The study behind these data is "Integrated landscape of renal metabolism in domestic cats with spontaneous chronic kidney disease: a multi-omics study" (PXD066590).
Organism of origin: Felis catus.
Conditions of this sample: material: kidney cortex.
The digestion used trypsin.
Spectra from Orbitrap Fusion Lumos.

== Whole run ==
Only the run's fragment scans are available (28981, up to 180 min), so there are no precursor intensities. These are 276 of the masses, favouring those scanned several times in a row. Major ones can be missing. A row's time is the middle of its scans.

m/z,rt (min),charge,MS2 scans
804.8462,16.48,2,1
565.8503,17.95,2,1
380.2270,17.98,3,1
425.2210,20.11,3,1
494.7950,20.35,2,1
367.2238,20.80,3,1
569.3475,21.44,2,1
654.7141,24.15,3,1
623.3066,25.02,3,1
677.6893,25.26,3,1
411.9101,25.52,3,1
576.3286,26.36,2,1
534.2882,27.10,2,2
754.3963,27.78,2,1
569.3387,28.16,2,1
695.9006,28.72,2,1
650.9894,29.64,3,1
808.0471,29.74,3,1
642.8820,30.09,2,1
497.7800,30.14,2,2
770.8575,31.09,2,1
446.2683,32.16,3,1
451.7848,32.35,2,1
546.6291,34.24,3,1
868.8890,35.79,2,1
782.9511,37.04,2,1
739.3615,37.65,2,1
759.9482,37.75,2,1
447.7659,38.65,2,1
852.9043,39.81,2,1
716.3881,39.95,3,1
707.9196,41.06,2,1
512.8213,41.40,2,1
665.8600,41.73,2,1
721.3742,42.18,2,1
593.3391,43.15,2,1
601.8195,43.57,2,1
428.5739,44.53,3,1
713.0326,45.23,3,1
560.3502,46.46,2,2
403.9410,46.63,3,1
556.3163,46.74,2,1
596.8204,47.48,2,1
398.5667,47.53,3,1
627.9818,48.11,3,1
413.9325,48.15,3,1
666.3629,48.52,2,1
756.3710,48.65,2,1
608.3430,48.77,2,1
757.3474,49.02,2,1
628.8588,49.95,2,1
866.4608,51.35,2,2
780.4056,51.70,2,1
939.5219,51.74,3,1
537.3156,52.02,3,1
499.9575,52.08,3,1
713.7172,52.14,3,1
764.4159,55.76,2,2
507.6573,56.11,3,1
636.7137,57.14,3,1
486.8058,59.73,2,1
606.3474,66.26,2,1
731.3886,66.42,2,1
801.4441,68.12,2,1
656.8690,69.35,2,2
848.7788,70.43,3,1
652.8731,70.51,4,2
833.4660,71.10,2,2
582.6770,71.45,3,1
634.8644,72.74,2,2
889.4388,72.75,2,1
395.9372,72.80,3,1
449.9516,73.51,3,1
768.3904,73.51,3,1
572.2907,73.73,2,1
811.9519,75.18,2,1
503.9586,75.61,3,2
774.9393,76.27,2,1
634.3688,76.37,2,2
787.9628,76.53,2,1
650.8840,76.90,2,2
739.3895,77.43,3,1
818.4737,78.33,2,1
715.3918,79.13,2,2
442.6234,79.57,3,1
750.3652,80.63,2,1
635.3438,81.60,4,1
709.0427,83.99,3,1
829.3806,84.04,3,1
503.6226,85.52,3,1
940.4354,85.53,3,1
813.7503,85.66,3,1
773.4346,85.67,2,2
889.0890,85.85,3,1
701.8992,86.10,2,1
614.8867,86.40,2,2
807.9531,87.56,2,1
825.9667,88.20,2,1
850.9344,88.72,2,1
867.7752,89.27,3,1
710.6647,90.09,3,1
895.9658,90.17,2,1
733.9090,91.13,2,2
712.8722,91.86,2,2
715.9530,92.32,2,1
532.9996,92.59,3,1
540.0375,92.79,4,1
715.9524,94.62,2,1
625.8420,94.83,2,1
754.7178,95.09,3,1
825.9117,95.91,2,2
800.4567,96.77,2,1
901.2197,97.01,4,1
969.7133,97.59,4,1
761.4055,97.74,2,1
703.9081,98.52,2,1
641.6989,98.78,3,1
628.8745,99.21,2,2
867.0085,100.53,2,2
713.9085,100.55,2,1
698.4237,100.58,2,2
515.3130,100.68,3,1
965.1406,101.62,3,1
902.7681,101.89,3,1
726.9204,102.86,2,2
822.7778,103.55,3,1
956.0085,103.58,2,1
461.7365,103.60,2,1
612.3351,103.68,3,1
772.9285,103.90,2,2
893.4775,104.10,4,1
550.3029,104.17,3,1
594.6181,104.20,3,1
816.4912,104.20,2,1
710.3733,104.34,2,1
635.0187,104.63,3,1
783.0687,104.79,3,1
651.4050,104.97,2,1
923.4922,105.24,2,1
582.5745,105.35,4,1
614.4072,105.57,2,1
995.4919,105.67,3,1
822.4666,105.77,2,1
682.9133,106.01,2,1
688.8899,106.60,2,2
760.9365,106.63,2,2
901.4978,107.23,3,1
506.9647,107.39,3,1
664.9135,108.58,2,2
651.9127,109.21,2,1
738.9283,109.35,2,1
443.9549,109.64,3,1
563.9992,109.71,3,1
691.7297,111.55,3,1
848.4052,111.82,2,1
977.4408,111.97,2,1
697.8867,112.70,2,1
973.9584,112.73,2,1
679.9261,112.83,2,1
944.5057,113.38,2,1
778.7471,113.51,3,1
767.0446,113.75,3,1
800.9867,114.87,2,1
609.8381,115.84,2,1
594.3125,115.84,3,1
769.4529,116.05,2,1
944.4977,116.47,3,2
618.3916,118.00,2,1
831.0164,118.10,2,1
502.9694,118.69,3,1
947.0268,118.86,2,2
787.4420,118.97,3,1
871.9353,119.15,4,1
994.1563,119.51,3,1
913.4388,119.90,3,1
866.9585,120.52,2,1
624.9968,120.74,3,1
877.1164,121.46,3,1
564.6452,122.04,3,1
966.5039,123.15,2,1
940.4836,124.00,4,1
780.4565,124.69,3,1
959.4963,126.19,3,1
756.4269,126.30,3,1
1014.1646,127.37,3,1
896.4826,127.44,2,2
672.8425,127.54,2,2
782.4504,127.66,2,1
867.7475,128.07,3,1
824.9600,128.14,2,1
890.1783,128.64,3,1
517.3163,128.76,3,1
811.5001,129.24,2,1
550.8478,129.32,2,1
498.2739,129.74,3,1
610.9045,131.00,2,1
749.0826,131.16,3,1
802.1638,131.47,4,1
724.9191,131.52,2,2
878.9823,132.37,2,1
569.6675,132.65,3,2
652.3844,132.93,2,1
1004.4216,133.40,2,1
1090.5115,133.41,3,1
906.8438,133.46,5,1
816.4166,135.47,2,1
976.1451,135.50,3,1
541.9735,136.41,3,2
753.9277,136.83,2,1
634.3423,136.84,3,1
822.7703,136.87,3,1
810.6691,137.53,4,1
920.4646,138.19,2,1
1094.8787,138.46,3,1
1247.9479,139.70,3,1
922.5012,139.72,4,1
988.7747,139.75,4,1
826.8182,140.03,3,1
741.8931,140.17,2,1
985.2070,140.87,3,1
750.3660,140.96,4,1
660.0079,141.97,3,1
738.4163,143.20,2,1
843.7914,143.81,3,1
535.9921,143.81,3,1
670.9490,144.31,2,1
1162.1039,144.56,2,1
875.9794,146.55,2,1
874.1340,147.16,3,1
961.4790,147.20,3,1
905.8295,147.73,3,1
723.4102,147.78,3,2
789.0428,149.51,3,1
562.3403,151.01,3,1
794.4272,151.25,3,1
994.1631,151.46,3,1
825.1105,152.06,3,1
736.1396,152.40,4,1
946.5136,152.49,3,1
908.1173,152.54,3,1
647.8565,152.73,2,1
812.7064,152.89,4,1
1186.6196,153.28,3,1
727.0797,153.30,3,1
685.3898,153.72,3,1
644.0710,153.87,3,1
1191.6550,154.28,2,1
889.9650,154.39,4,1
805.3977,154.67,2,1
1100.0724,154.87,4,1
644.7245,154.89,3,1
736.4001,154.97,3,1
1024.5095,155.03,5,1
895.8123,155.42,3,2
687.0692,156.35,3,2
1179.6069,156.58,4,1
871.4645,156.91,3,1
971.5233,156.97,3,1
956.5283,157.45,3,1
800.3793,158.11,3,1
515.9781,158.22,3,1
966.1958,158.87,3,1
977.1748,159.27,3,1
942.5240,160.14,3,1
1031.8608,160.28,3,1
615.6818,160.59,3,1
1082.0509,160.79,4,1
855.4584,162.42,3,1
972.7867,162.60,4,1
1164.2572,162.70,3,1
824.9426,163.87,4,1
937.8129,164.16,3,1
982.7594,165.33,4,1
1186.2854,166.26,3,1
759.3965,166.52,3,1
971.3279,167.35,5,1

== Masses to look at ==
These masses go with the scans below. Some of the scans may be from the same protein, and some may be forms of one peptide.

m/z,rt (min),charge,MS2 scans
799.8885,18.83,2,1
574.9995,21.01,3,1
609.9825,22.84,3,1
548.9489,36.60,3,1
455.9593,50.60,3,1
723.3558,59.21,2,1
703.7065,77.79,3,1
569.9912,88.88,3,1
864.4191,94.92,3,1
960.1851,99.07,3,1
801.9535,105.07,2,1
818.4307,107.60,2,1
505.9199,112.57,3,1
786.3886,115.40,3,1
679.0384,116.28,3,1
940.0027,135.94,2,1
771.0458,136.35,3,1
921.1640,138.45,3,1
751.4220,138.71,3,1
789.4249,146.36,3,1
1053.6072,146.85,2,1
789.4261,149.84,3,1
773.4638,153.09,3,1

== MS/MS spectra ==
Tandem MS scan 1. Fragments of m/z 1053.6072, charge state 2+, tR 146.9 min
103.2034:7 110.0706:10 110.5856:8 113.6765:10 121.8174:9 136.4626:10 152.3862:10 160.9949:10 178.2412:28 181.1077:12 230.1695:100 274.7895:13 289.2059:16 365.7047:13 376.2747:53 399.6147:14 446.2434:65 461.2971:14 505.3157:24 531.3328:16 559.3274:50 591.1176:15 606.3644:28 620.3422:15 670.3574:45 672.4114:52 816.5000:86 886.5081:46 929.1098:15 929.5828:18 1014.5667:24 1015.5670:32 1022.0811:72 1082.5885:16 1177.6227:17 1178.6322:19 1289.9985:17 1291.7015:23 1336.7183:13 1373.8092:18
Sequences that fit:
#1 (+229.16)-SELLVDQYLPLTEK(+229.16)	99%
Interpreted peaks: 230.1695: whole tag; 816.5000: y5; 446.2434: b2; 376.2747: y1; 672.4114: b4; 559.3274: b3; 886.5081: b6; 606.3644: y3; 505.3157: y2; 1014.5667: b7; 1178.6322: b8 iso1; 929.5828: y6; 1177.6227: b8; 531.3328: a3; 289.2059: a1

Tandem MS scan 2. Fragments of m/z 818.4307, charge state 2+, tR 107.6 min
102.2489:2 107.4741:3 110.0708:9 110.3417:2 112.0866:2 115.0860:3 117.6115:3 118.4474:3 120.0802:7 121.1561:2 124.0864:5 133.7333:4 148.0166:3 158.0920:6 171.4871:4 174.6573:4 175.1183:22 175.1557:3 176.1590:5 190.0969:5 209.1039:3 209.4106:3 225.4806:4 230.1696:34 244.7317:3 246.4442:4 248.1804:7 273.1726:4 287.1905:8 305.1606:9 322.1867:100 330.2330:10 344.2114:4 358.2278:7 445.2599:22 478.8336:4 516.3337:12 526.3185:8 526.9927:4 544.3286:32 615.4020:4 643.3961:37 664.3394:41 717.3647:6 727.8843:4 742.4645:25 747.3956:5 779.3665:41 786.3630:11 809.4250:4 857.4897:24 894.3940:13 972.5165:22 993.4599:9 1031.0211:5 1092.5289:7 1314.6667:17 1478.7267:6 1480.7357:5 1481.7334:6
Sequences that fit:
#1 (+229.16)-GASVVVN(+0.98)DLGGDFR	99%
Interpreted peaks: 322.1867: y2; 664.3394: y6; 779.3665: y7; 643.3961: b5; 230.1696: whole tag; 544.3286: b4; 742.4645: b6; 857.4897: b7; 972.5165: b8; 175.1183: y1; 445.2599: b3; 1314.6667: b12; 894.3940: y8; 516.3337: a4; 330.2330: a2; 305.1606: y2-NH3; 993.4599: y9; 287.1905: b1; 526.3185: b4-H2O; 358.2278: b2; 1092.5289: y10; 120.0802: immonium F; 158.0920: y1-NH3; 809.4250: p-H2O(2+); 615.4020: a5; 112.0866: immonium R-NH3

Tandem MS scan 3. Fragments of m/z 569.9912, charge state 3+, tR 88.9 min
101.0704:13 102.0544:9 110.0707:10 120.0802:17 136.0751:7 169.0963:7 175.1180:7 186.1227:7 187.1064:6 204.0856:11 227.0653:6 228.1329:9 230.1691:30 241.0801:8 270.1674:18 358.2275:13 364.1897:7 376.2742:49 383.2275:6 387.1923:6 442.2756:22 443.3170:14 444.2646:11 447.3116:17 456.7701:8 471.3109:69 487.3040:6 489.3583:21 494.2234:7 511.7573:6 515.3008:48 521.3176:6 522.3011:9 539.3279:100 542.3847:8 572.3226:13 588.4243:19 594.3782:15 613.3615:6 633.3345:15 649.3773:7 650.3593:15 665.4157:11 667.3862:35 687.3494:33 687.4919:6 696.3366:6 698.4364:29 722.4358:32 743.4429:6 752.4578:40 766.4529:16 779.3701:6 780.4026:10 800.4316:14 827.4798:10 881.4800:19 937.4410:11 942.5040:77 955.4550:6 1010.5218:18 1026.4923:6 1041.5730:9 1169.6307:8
Sequences that fit:
#1 (+229.16)-AGIVQEDVQPPGLR	99%
Interpreted peaks: 539.3279: y5; 942.5040: b7; 471.3109: b3; 667.3862: y6; 230.1691: whole tag; 698.4364: b5; 442.2756: y4; 881.4800: y8; 270.1674: y5(2+); 1010.5218: y9; 766.4529: y7; 650.3593: y6-NH3; 443.3170: a3; 358.2275: b2; 101.0704: immonium Q; 827.4798: b6; 522.3011: y5-NH3; 102.0544: immonium E; 228.1329: internal VQ; 1041.5730: b8; 1169.6307: b9; 175.1180: y1

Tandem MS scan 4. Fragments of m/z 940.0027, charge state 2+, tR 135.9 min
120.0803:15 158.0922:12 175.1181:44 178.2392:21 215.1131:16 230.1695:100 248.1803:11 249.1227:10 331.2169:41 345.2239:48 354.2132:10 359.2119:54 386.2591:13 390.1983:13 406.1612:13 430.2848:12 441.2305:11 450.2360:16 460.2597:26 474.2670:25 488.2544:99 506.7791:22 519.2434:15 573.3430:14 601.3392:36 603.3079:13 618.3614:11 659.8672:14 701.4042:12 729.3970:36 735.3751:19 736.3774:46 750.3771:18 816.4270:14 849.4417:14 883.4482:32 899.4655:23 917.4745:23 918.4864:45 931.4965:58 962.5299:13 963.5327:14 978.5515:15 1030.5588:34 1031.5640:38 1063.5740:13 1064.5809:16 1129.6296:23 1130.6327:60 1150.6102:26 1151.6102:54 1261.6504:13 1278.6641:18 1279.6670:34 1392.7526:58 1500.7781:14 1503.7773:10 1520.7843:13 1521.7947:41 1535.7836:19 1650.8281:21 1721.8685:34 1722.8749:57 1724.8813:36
Sequences that fit:
#1 (+229.16)-EELQSTLVFEEIGR	99%
Interpreted peaks: 230.1695: whole tag; 488.2544: b2; 931.4965: p-NH3(2+); 359.2119: b1; 345.2239: y3; 175.1181: y1; 331.2169: a1; 1031.5640: b7 iso1; 601.3392: b3; 729.3970: b4; 1030.5588: b7; 460.2597: a2; 1150.6102: y10; 474.2670: y4; 899.4655: b6-H2O; 917.4745: b6; 1129.6296: b8; 1278.6641: y11; 750.3771: y6; 1064.5809: y9 iso1; 215.1131: y2-NH3; 120.0803: immonium F; 519.2434: internal FEEI; 963.5327: y8 iso1; 849.4417: y7; 573.3430: a3; 816.4270: b5; 1261.6504: y11-NH3; 962.5299: y8; 1063.5740: y9; 1520.7843: y13; 406.1612: internal FEE; 603.3079: y5; 701.4042: a4; 158.0922: y1-NH3; 1503.7773: y13-NH3

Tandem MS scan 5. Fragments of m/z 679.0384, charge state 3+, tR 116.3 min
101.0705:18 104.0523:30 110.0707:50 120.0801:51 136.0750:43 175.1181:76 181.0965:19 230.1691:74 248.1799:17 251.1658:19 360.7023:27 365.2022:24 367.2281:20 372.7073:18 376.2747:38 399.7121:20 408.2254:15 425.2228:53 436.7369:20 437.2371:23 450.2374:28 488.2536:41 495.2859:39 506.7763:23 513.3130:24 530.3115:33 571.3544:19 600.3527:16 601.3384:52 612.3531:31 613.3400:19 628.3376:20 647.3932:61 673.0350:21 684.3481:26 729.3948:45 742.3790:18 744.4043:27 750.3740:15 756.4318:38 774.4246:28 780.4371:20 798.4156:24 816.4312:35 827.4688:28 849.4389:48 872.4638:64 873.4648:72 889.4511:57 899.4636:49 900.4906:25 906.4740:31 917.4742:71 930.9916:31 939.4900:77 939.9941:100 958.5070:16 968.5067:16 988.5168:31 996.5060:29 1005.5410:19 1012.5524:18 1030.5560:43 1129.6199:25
Relative to scan 4, this peptide measures about 156.10 Da heavier. Shared peaks include scan 4's b2, b3, b4, b5, b6, b7, b8 and y1. Moved by the same mass: scan 4's y6 to 906.4740 (y7 here), y7 to 1005.5410 (y8 here).
Sequences that fit:
#1 (+229.16)-EELQSTLVFEEIGRR	99%
Interpreted peaks: 175.1181: y1; 230.1691: whole tag; 917.4742: b6; 889.4511: y7-NH3; 601.3384: b3; 120.0801: immonium F; 899.4636: b6-H2O; 729.3948: b4; 1030.5560: b7; 488.2536: b2; 816.4312: b5; 612.3531: y5-H2O; 930.9916: b14(2+); 906.4740: y7; 988.5168: y8-NH3; 774.4246: y13(2+); 1129.6199: b8; 798.4156: b5-H2O; 673.0350: p-H2O(3+); 251.1658: y4(2+); 1005.5410: y8; 613.3400: y5-NH3; 1012.5524: b7-H2O; 742.3790: y6-NH3; 101.0705: immonium Q

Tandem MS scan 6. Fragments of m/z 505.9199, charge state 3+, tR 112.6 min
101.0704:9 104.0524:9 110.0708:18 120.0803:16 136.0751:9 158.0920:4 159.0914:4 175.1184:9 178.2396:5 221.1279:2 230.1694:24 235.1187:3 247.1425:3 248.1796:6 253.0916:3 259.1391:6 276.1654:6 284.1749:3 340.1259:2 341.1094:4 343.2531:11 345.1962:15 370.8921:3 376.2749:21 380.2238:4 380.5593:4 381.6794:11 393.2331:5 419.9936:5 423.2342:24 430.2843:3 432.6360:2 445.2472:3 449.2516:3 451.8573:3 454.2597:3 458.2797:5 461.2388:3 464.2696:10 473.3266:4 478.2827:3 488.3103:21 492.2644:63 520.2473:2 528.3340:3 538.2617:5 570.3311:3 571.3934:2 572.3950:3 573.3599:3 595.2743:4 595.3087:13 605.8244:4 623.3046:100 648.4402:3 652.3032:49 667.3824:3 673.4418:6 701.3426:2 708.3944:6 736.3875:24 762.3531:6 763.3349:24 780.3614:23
Sequences that fit:
#1 (+229.16)-DFMIQGGDFTR	99%
Interpreted peaks: 623.3046: b3; 492.2644: b2; 652.3032: y6; 736.3875: b4; 423.2342: y3; 763.3349: y7-NH3; 230.1694: whole tag; 780.3614: y7; 120.0803: immonium F; 345.1962: b1; 595.3087: a3; 381.6794: y7-H2O(2+); 464.2696: a2; 175.1184: y1; 101.0704: immonium Q; 104.0524: immonium M; 259.1391: y2-NH3; 708.3944: a4; 762.3531: y7-H2O; 276.1654: y2; 538.2617: y4; 158.0920: y1-NH3; 520.2473: y4-H2O

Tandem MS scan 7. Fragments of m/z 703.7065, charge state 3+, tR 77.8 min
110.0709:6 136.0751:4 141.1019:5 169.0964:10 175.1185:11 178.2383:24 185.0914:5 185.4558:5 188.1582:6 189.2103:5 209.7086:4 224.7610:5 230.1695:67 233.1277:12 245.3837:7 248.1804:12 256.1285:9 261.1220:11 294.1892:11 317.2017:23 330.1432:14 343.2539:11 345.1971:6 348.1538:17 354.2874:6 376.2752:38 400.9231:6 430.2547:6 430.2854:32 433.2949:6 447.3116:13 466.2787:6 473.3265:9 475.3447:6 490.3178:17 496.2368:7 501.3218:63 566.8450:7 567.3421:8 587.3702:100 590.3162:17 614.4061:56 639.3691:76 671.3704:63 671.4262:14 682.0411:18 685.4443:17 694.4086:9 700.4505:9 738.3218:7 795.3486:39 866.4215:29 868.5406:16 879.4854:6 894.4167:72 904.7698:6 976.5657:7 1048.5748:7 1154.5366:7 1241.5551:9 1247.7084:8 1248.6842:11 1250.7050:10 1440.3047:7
Sequences that fit:
#1 (+229.16)-SSC(+57.02)SSGVPYSPAIPNK(+229.16)	99%
Interpreted peaks: 587.3702: y3; 894.4167: b7; 230.1695: whole tag; 795.3486: b6; 376.2752: y1; 866.4215: a7; 317.2017: b1; 348.1538: internal PYS; 490.3178: y2; 868.5406: y6; 330.1432: internal PYS-H2O; 294.1892: y3(2+); 700.4505: y4; 1241.5551: b10; 256.1285: internal SPA; 1154.5366: b9; 738.3218: b5; 136.0751: immonium Y

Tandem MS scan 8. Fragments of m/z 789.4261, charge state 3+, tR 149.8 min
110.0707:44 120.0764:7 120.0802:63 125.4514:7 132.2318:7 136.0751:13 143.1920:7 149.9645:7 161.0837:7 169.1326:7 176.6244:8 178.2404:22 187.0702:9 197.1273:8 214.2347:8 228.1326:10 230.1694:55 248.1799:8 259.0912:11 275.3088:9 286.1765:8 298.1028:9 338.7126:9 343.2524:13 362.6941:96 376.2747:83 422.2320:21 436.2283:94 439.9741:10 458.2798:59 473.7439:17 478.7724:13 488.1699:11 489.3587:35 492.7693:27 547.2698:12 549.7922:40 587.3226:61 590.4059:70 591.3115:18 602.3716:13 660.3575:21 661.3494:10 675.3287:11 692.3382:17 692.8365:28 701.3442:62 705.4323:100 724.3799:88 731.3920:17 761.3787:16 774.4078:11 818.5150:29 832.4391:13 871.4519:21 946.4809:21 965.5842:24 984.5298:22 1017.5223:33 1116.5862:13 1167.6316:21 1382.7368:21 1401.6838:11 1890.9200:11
Sequences that fit:
#1 (+229.16)-LN(+0.98)EHFLNTSDFLDTIK(+229.16)	99%
Interpreted peaks: 705.4323: y4; 362.6941: b4(2+); 436.2283: b5(2+); 724.3799: b4; 376.2747: y1; 590.4059: y3; 120.0802: immonium F; 701.3442: b10(2+); 587.3226: b3; 458.2798: b2; 230.1694: whole tag; 110.0707: immonium H; 549.7922: b7(2+); 489.3587: y2; 818.5150: y5; 692.8365: b10-NH3(2+); 492.7693: b6(2+); 965.5842: y6; 984.5298: b6; 1382.7368: y10; 871.4519: b5; 946.4809: y14-NH3(2+); 591.3115: b8-H2O(2+); 692.3382: b10-H2O(2+); 343.2524: b1; 1401.6838: b10; 228.1326: internal LN

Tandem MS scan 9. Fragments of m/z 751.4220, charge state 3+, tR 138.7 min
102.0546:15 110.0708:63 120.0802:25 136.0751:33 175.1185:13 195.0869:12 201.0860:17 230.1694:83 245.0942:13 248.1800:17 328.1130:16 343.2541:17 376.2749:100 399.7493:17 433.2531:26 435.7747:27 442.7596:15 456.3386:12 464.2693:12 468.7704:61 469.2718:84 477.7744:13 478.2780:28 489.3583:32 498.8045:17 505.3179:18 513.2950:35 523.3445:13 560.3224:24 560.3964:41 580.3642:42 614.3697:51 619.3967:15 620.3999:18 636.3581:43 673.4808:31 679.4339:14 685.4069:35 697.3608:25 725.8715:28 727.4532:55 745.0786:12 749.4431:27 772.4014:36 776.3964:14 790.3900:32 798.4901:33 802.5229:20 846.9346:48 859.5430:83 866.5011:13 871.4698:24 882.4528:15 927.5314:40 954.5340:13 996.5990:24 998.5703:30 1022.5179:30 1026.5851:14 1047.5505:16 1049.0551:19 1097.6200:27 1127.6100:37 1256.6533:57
Sequences that fit:
#1 (+229.16)-LEAAIAEAEEHGELALK(+229.16)	99%
Interpreted peaks: 376.2749: y1; 859.5430: y6; 230.1694: whole tag; 110.0708: immonium H; 1256.6533: b10; 727.4532: b5; 614.3697: b4; 846.9346: b14(2+); 560.3964: y3; 927.5314: b7; 1127.6100: b9; 798.4901: b6; 489.3583: y2; 790.3900: b13(2+); 673.4808: y4; 998.5703: b8; 725.8715: b12(2+); 697.3608: b11(2+); 996.5990: y7; 802.5229: y5; 201.0860: internal EA; 343.2541: b1; 498.8045: y7(2+); 882.4528: b15(2+); 102.0546: immonium E; 195.0869: internal HG
Looks chimeric with: (+229.16)-ASATPDVPYPDDLVGFK(+229.16), charge 3, m/z 750.74; its peaks: 523.3445: y2; 560.3224: b4; 580.3642: y3; 679.4339: y4; 772.4014: b6; 871.4698: b7

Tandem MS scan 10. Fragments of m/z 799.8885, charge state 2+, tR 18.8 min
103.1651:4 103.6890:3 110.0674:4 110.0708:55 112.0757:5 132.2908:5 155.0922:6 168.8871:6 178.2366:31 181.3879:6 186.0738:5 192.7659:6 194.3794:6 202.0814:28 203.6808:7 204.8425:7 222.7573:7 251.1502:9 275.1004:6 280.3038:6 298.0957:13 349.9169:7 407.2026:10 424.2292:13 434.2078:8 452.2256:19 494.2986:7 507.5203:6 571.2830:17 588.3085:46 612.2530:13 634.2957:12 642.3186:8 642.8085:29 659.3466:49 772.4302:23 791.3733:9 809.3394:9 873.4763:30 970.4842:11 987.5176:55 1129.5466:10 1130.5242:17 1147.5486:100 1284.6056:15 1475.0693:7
Sequences that fit:
#1 SNIHC(+57.02)NTIAPTAGSR	99%
Interpreted peaks: 1147.5486: y11; 987.5176: y10; 110.0708: immonium H; 659.3466: y7; 588.3085: y6; 873.4763: y9; 642.8085: y12(2+); 202.0814: b2; 772.4302: y8; 452.2256: b4; 1130.5242: y11-NH3; 571.2830: y6-NH3; 1284.6056: y12; 298.0957: internal HC(+57.02); 424.2292: a4; 612.2530: b5; 634.2957: y12-NH3(2+); 970.4842: y10-NH3; 1129.5466: y11-H2O; 251.1502: internal IH; 809.3394: b7-H2O; 791.3733: p-NH3(2+); 642.3186: y7-NH3

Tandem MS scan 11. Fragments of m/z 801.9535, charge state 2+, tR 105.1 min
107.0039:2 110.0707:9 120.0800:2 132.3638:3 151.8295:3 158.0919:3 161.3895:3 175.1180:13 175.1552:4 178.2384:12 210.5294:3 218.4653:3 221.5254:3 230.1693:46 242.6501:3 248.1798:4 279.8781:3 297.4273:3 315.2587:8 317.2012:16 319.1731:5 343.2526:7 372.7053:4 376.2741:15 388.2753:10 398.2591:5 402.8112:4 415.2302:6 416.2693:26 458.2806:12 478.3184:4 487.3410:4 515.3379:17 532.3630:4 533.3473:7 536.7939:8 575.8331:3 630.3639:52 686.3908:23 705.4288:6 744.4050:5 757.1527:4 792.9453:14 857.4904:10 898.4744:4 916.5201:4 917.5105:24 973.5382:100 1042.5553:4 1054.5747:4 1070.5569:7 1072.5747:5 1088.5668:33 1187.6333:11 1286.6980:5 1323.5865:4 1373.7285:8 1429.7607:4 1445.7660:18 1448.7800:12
Sequences that fit:
#1 (+229.16)-SVVN(+0.98)GGINTVLGSR	99%
Interpreted peaks: 973.5382: y10; 630.3639: b4; 230.1693: whole tag; 1088.5668: y11; 416.2693: b2; 515.3379: b3; 317.2012: b1; 792.9453: p-H2O(2+); 175.1180: y1; 1187.6333: y12; 857.4904: b7; 388.2753: a2; 1070.5569: y11-H2O; 415.2302: y4-NH3; 398.2591: b2-H2O; 744.4050: b6; 1286.6980: y13; 319.1731: y3; 1072.5747: b9; 1054.5747: b9-H2O; 916.5201: y9; 487.3410: a3; 158.0919: y1-NH3

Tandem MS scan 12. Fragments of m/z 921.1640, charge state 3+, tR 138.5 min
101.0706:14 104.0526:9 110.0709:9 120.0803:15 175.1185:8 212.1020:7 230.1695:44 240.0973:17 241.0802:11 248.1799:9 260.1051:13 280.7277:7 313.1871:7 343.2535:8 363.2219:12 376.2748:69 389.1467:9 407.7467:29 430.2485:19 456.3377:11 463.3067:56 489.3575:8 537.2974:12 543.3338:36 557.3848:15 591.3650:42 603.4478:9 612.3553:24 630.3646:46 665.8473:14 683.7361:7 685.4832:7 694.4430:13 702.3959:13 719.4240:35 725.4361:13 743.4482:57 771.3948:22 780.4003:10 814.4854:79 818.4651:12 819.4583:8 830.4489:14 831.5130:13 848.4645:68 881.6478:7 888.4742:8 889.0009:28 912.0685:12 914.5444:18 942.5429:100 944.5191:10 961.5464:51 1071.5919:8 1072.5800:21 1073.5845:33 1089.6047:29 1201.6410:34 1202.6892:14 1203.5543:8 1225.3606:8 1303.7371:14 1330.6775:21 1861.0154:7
Sequences that fit:
#1 (+229.16)-EALSLAQMQEQTLQLEQQSK(+229.16)	99%
Interpreted peaks: 942.5429: b7; 814.4854: b6; 376.2748: y1; 848.4645: y5; 743.4482: b5; 463.3067: y2; 961.5464: y6; 630.3646: b4; 230.1695: whole tag; 591.3650: y3; 543.3338: b3; 719.4240: y4; 1201.6410: b9; 1073.5845: b8; 1089.6047: y7; 612.3553: b4-H2O; 1330.6775: b10; 1072.5800: y7-NH3; 430.2485: b2; 914.5444: a7; 1202.6892: y8; 1303.7371: y9; 830.4489: y5-H2O; 101.0706: immonium Q; 702.3959: y4-NH3; 725.4361: b5-H2O; 260.1051: internal QM; 944.5191: y6-NH3; 104.0526: immonium M; 389.1467: internal MQE; 1071.5919: y7-H2O; 313.1871: internal LAQ

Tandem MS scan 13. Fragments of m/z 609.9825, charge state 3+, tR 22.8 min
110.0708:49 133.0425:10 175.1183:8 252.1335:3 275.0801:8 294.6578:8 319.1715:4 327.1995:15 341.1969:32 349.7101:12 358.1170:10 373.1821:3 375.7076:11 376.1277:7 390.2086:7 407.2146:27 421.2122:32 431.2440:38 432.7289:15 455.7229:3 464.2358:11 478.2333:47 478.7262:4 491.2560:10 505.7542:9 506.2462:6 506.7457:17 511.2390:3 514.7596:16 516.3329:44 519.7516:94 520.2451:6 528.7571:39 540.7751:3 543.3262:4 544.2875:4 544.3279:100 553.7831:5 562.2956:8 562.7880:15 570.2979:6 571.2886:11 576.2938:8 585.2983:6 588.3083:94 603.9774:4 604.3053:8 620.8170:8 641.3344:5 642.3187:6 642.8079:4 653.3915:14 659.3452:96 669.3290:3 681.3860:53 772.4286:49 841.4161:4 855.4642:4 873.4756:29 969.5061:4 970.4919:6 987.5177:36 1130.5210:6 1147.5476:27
Against scan 10, the neutral mass is about 229.16 Da heavier. Recurring here: scan 10's y6, y7, y8, y9, y10, y11 and y12(2+). Shifted by that mass: that scan's b2 to 431.2440, b4 to 681.3860, b5 to 841.4161.
Sequences that fit:
#1 (+229.16)-SNIHC(+57.02)NTIAPTAGSR	99%
Interpreted peaks: 544.3279: b3; 659.3452: y7; 519.7516: b7-H2O(2+); 588.3083: y6; 681.3860: b4; 772.4286: y8; 110.0708: immonium H; 478.2333: b6(2+); 516.3329: a3; 528.7571: b7(2+); 431.2440: b2; 987.5177: y10; 341.1969: b4(2+); 421.2122: b5(2+); 873.4756: y9; 1147.5476: y11; 653.3915: a4; 491.2560: y5; 358.1170: internal C(+57.02)NT-H2O; 133.0425: immonium C(cam); 294.6578: y6(2+); 604.3053: p-NH3(3+); 576.2938: b8-H2O(2+); 275.0801: internal C(+57.02)N; 620.8170: b9(2+); 175.1183: y1; 390.2086: y4; 376.1277: internal C(+57.02)NT; 642.3187: y7-NH3; 520.2451: b7-NH3(2+); 1130.5210: y11-NH3; 585.2983: b8(2+); 970.4919: y10-NH3; 570.2979: y6-H2O; 641.3344: y7-H2O; 841.4161: b5; 969.5061: y10-H2O; 603.9774: p-H2O(3+); 319.1715: y3; 642.8079: y12(2+); 855.4642: y9-H2O; 373.1821: y4-NH3

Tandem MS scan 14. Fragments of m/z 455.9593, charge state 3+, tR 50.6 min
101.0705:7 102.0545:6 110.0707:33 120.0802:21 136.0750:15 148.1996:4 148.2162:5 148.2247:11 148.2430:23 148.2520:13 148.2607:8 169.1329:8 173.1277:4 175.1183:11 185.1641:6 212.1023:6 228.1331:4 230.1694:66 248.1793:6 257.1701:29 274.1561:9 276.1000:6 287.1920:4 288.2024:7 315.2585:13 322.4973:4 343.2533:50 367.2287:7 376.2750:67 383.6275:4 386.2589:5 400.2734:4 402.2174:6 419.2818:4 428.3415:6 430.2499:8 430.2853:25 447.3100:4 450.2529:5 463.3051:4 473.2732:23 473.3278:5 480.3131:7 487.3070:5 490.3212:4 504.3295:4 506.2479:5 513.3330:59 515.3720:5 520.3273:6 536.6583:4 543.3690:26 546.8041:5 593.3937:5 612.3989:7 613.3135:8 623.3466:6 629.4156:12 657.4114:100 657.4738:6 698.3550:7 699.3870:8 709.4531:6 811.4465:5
Sequences that fit:
#1 (+229.16)-ISLNPVHK(+229.16)	99%
Interpreted peaks: 657.4114: b4; 376.2750: y1; 230.1694: whole tag; 513.3330: y2; 343.2533: b1; 110.0707: immonium H; 257.1701: y2(2+); 543.3690: b3; 430.2853: b2; 315.2585: a1; 629.4156: a4; 612.3989: y3; 212.1023: internal NP; 709.4531: y4; 515.3720: a3; 228.1331: internal LN

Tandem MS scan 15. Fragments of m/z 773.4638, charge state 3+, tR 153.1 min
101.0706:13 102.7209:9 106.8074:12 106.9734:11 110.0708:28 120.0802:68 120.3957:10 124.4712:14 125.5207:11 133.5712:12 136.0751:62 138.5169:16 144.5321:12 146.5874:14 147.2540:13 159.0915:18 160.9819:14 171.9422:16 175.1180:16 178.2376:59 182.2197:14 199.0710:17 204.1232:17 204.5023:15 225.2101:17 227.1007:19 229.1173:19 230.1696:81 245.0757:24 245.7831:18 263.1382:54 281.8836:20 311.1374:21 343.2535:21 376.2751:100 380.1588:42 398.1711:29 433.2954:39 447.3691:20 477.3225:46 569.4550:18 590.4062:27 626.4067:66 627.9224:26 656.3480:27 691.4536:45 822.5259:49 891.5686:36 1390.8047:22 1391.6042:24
Sequences that fit:
#1 (+229.16)-ISPVPVFAGDTISLTITK(+229.16) via the M+1 peak	90%
Interpreted peaks: 376.2751: y1; 230.1696: whole tag; 120.0802: immonium F; 626.4067: b4; 822.5259: b6; 477.3225: y2; 691.4536: y4; 891.5686: y6; 590.4062: y3; 343.2535: b1

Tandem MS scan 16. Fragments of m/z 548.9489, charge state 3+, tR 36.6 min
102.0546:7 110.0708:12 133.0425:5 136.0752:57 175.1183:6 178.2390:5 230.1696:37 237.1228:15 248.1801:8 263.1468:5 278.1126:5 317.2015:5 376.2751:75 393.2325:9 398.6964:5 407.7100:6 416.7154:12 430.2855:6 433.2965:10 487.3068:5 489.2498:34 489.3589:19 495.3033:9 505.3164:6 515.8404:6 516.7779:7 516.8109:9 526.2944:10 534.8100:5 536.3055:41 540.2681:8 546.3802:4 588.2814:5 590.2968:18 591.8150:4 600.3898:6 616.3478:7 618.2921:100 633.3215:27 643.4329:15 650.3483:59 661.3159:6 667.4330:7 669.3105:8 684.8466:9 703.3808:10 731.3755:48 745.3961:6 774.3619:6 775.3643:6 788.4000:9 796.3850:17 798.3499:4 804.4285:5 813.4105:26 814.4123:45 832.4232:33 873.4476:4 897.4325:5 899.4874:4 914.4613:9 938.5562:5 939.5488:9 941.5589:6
Sequences that fit:
#1 (+229.16)-SGDEITYNC(+57.02)K(+229.16)	99%
Interpreted peaks: 618.2921: b4; 376.2751: y1; 650.3483: y3; 136.0752: immonium Y; 731.3755: b5; 814.4123: b6-H2O; 536.3055: y2; 230.1696: whole tag; 489.2498: b3; 832.4232: b6; 633.3215: y3-NH3; 813.4105: y4; 590.2968: a4; 796.3850: y4-NH3; 703.3808: a5; 914.4613: y5; 102.0546: immonium E; 897.4325: y5-NH3; 278.1126: internal YN; 317.2015: b1; 804.4285: a6; 133.0425: immonium C(cam); 398.6964: y4-NH3(2+)

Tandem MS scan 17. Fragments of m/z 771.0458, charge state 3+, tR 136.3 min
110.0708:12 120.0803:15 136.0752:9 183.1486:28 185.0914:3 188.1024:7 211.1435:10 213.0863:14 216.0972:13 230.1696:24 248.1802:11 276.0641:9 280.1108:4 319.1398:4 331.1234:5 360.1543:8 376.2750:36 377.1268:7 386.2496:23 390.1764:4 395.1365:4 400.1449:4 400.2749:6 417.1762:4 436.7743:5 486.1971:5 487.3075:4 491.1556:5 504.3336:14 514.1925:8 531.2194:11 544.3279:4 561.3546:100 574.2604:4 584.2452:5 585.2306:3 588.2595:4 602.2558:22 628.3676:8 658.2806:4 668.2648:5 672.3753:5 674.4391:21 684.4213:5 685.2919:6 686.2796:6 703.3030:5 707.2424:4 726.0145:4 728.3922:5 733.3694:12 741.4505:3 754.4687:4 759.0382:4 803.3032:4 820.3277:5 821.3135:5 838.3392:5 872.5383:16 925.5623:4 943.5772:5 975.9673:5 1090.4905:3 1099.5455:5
Sequences that fit:
#1 NTDC(+57.02)FSLPDFGNATPIGQK(+229.16)	99%
Interpreted peaks: 561.3546: y3; 376.2750: y1; 183.1486: internal LP-CO; 230.1696: whole tag; 386.2496: y5(2+); 602.2558: internal PDFGNA; 674.4391: y4; 872.5383: y6; 120.0803: immonium F; 213.0863: internal PD; 504.3336: y2; 216.0972: b2; 531.2194: internal PDFGN; 211.1435: internal LP; 276.0641: internal DC(+57.02); 360.1543: internal PDF; 377.1268: internal C(+57.02)FS-H2O; 188.1024: a2; 436.7743: y6(2+); 331.1234: b3; 821.3135: b7-NH3; 491.1556: b4; 820.3277: b7-H2O; 728.3922: y12-H2O(2+); 943.5772: y7; 838.3392: b7; 319.1398: internal FGN; 417.1762: internal PDFG; 544.3279: y3-NH3; 390.1764: internal FGNA; 487.3075: y2-NH3; 395.1365: internal C(+57.02)FS; 925.5623: y7-H2O; 707.2424: b6-H2O; 754.4687: y5-NH3; 185.0914: internal PD-CO

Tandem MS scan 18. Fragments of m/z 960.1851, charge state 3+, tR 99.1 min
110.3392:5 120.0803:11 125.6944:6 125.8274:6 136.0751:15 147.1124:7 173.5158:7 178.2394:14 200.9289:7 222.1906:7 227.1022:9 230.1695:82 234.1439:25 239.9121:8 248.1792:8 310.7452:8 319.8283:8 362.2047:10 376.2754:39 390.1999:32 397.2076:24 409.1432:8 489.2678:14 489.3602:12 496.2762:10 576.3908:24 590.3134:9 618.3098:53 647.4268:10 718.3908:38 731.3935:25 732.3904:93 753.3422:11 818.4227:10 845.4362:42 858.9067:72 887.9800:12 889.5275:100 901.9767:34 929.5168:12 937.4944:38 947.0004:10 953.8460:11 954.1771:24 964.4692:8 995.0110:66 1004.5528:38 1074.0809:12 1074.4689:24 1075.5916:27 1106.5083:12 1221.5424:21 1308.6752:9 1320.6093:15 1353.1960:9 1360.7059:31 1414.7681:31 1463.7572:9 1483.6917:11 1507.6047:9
Sequences that fit:
#1 (+229.16)-C(+57.02)VEISC(+57.02)QK(+229.16)PEIAN(+0.98)GNAASLK(+229.16) via the M+1 peak	90%
Interpreted peaks: 889.5275: y7; 732.3904: b8(2+); 230.1695: whole tag; 995.0110: b13(2+); 618.3098: b3; 845.4362: b10(2+); 376.2754: y1; 937.4944: b12(2+); 1004.5528: y8; 901.9767: b11(2+); 390.1999: b1; 1414.7681: y12; 1075.5916: y9; 731.3935: b4; 576.3908: y3; 954.1771: p-NH3(3+); 489.2678: b2; 1106.5083: b7; 1074.0809: y16(2+); 489.3602: y2; 953.8460: p-H2O(3+); 362.2047: a1; 818.4227: b5; 647.4268: y4; 1463.7572: b8; 590.3134: a3; 227.1022: internal PE

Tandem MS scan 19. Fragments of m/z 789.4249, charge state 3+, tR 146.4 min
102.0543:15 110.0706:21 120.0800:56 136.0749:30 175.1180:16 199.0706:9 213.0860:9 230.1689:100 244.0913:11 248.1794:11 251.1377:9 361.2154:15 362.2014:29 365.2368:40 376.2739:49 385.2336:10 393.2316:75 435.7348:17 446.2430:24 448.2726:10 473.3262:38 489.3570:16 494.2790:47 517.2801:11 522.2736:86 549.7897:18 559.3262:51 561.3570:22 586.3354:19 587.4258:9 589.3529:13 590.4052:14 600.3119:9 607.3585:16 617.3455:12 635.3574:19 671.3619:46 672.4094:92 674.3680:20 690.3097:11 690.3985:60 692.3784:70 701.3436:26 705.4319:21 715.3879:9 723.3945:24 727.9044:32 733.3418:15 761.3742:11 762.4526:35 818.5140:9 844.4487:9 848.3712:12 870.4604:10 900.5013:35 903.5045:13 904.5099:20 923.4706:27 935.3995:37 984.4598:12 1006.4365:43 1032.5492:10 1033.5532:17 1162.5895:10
The same precursor as scan 8, but 3 min earlier. A modification may sit on another residue here, which would move the fragments between the two sites. Shared peaks include scan 8's b7(2+), b10(2+), y1, y2, y3, y4 and y5.
Sequences that fit:
#1 (+229.16)-LNEHFLN(+0.98)TSDFLDTIK(+229.16)	98%
Interpreted peaks: 230.1689: whole tag; 120.0800: immonium F; 376.2739: y1; 362.2014: b4(2+); 701.3436: b10(2+); 723.3945: b4; 705.4319: y4; 110.0706: immonium H; 586.3354: b3; 549.7897: b7(2+); 435.7348: b5(2+); 489.3570: y2; 102.0543: immonium E; 590.4052: y3; 870.4604: b5; 818.5140: y5; 600.3119: b8(2+)

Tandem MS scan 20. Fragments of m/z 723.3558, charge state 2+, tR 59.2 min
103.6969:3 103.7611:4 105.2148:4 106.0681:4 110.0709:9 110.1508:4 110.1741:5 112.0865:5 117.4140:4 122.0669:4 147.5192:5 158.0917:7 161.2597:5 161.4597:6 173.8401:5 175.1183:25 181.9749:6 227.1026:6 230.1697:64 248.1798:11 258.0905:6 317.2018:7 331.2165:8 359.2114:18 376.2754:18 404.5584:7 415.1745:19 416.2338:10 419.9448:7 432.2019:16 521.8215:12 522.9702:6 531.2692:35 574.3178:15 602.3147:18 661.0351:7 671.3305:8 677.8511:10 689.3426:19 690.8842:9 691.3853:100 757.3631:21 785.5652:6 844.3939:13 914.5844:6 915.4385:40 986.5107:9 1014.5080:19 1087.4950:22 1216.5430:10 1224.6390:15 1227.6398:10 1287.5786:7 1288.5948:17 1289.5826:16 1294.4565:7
Sequences that fit:
#1 (+229.16)-EGWSPEVPC(+57.02)R	99%
Interpreted peaks: 230.1697: whole tag; 915.4385: b6; 531.2692: y4; 175.1183: y1; 1087.4950: y9; 757.3631: y6; 689.3426: b4; 1014.5080: b7; 415.1745: y3-NH3; 359.2114: b1; 602.3147: b3; 432.2019: y3; 574.3178: a3; 844.3939: y7; 416.2338: b2; 986.5107: a7; 671.3305: b4-H2O; 331.2165: a1; 158.0917: y1-NH3; 258.0905: internal PC(+57.02); 227.1026: internal PE; 112.0865: immonium R-NH3

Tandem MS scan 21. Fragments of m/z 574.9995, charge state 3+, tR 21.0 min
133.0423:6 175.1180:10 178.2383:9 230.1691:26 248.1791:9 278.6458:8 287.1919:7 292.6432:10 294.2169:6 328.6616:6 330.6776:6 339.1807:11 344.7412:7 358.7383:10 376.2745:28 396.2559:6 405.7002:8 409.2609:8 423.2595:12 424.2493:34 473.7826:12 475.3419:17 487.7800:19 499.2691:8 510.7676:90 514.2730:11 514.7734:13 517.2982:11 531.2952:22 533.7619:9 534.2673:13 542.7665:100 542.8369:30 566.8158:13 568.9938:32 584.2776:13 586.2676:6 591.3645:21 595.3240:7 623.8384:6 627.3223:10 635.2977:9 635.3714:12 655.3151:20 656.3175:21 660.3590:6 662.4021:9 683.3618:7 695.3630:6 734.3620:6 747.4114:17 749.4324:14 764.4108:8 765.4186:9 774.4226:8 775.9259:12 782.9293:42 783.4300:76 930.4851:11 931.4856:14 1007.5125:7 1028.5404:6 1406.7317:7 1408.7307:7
Sequences that fit:
#1 (+229.16)-K(+229.16)EEESAGGTK(+229.16)	99%
Interpreted peaks: 568.9938: p-H2O(3+); 376.2745: y1; 230.1691: whole tag; 531.2952: b5(2+); 591.3645: y4; 487.7800: b4(2+); 749.4324: y6; 566.8158: b6(2+); 423.2595: b3(2+); 358.7383: b2(2+); 662.4021: y5; 1007.5125: y8; 595.3240: b7(2+); 294.2169: b1(2+); 623.8384: b8(2+)
Looks chimeric with: (+229.16)-GHC(+57.02)APGM(+15.99)EC(+57.02)VK(+229.16), charge 3, m/z 573.95; its peaks: 424.2493: b2; 475.3419: y2; 584.2776: b3; 635.3714: y3; 655.3151: b4; 764.4108: y4

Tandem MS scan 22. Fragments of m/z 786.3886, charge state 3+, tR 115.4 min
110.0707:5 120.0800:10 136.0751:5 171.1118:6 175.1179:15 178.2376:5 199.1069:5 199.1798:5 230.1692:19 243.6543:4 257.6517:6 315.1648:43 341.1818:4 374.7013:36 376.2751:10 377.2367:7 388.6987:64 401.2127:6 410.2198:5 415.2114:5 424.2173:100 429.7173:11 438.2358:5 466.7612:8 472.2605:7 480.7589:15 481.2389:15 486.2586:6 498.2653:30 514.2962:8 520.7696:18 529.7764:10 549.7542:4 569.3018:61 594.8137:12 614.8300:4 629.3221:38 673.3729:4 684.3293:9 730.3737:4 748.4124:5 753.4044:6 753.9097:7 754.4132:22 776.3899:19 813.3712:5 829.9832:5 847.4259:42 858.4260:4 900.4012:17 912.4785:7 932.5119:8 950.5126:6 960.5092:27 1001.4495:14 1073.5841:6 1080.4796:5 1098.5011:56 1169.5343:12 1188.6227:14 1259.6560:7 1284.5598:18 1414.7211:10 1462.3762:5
Sequences that fit:
#1 (+229.16)-FHDFALIDAPTSEDAPPER	99%
Interpreted peaks: 424.2173: b5(2+); 388.6987: b4(2+); 569.3018: y5; 1098.5011: y10; 315.1648: b3(2+); 847.4259: b5; 629.3221: b3; 498.2653: y4; 960.5092: b6; 230.1692: whole tag; 776.3899: b4; 1284.5598: y12; 900.4012: y8; 480.7589: b6(2+); 481.2389: y4-NH3; 175.1179: y1; 1001.4495: y9; 1188.6227: b8; 1169.5343: y11; 594.8137: b8(2+); 120.0800: immonium F; 684.3293: y6; 514.2962: b2; 932.5119: a6; 377.2367: b1; 1259.6560: b9; 401.2127: y3; 1073.5841: b7; 257.6517: b2(2+); 171.1118: internal PT-CO; 110.0707: immonium H; 199.1069: internal PT; 813.3712: y7; 415.2114: b5-H2O(2+); 549.7542: y10(2+)

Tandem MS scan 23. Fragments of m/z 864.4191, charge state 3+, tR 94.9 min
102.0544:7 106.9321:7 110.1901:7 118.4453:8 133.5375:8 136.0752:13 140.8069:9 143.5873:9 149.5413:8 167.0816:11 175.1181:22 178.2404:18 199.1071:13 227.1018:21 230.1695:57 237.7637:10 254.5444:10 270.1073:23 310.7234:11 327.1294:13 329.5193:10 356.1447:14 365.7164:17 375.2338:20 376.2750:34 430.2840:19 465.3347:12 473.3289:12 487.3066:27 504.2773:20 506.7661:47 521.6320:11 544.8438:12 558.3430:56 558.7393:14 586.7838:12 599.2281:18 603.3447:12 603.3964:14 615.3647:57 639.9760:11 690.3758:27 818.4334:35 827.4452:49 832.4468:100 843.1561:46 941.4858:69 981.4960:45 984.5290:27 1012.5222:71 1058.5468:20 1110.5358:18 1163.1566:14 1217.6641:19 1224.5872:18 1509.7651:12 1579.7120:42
Sequences that fit:
#1 (+229.16)-SLGAGPDNAPEENEYQSVESIR	99%
Interpreted peaks: 1012.5222: b9; 941.4858: b8; 615.3647: b5; 230.1695: whole tag; 558.3430: b4; 827.4452: b7; 981.4960: y8; 1579.7120: y13; 818.4334: y7; 984.5290: a9; 487.3066: b3; 690.3758: y6; 270.1073: internal GPD; 175.1181: y1; 227.1018: internal PE; 375.2338: y3; 504.2773: y4; 430.2840: b2; 1110.5358: y9; 599.2281: internal PEENE; 1224.5872: y10; 356.1447: internal PEE; 136.0752: immonium Y; 199.1071: internal PE-CO; 327.1294: internal PDN; 603.3447: y5; 102.0544: immonium E

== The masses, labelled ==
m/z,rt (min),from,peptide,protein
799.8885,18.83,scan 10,SNIHC(+57.02)NTIAPTAGSR,HSD17B4
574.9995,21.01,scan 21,(+229.16)-K(+229.16)EEESAGGTK(+229.16),UBE2M
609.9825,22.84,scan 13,(+229.16)-SNIHC(+57.02)NTIAPTAGSR,HSD17B4
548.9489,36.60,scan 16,(+229.16)-SGDEITYNC(+57.02)K(+229.16),CFH
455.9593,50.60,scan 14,(+229.16)-ISLNPVHK(+229.16),ENPP1
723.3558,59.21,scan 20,(+229.16)-EGWSPEVPC(+57.02)R,CFH
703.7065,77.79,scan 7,(+229.16)-SSC(+57.02)SSGVPYSPAIPNK(+229.16),EXOC7
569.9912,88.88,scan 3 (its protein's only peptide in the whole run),(+229.16)-AGIVQEDVQPPGLR,ATP5MC3 (rests on one peptide)
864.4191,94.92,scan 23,(+229.16)-SLGAGPDNAPEENEYQSVESIR,MAVS
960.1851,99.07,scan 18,(+229.16)-C(+57.02)VEISC(+57.02)QK(+229.16)PEIAN(+0.98)GNAASLK(+229.16) via the M+1 peak,CFH
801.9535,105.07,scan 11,(+229.16)-SVVN(+0.98)GGINTVLGSR,PLIN2
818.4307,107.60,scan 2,(+229.16)-GASVVVN(+0.98)DLGGDFR,HSD17B4
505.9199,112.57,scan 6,(+229.16)-DFMIQGGDFTR,PPIB
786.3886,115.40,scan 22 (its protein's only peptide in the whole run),(+229.16)-FHDFALIDAPTSEDAPPER,BSND (rests on one peptide)
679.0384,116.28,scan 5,(+229.16)-EELQSTLVFEEIGRR,HSD17B4
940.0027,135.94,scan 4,(+229.16)-EELQSTLVFEEIGR,HSD17B4
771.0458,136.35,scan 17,NTDC(+57.02)FSLPDFGNATPIGQK(+229.16),CFH
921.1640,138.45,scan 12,(+229.16)-EALSLAQMQEQTLQLEQQSK(+229.16),ATAD3A
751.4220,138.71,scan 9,(+229.16)-LEAAIAEAEEHGELALK(+229.16),KRT7 (or a close relative)
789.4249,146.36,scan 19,(+229.16)-LNEHFLN(+0.98)TSDFLDTIK(+229.16),IDH2
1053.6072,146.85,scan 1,(+229.16)-SELLVDQYLPLTEK(+229.16),PLIN2
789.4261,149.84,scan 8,(+229.16)-LN(+0.98)EHFLNTSDFLDTIK(+229.16),IDH2
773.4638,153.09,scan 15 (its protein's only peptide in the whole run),(+229.16)-ISPVPVFAGDTISLTITK(+229.16) via the M+1 peak,FBLN2 (rests on one peptide)

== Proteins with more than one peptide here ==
- Scans 1 and 11: 2 peptides of Perilipin (PLIN2, A0ABI7YFU1). These scans cover residues 154-167 and 183-196 of its 436 residues.
- Scans 2, 4, 5, 10 and 13: 4 peptides of Ketoreductase domain-containing protein (HSD17B4, A0ABI7YHU8). These scans cover residues 33-46, 185-199 and 640-654 of its 756 residues.
- Scans 16, 17, 18 and 20: 4 peptides of Sushi domain-containing protein (CFH, A0ABI7ZF47). These scans cover residues 205-224, 286-295, 377-386 and 993-1011 of its 1181 residues.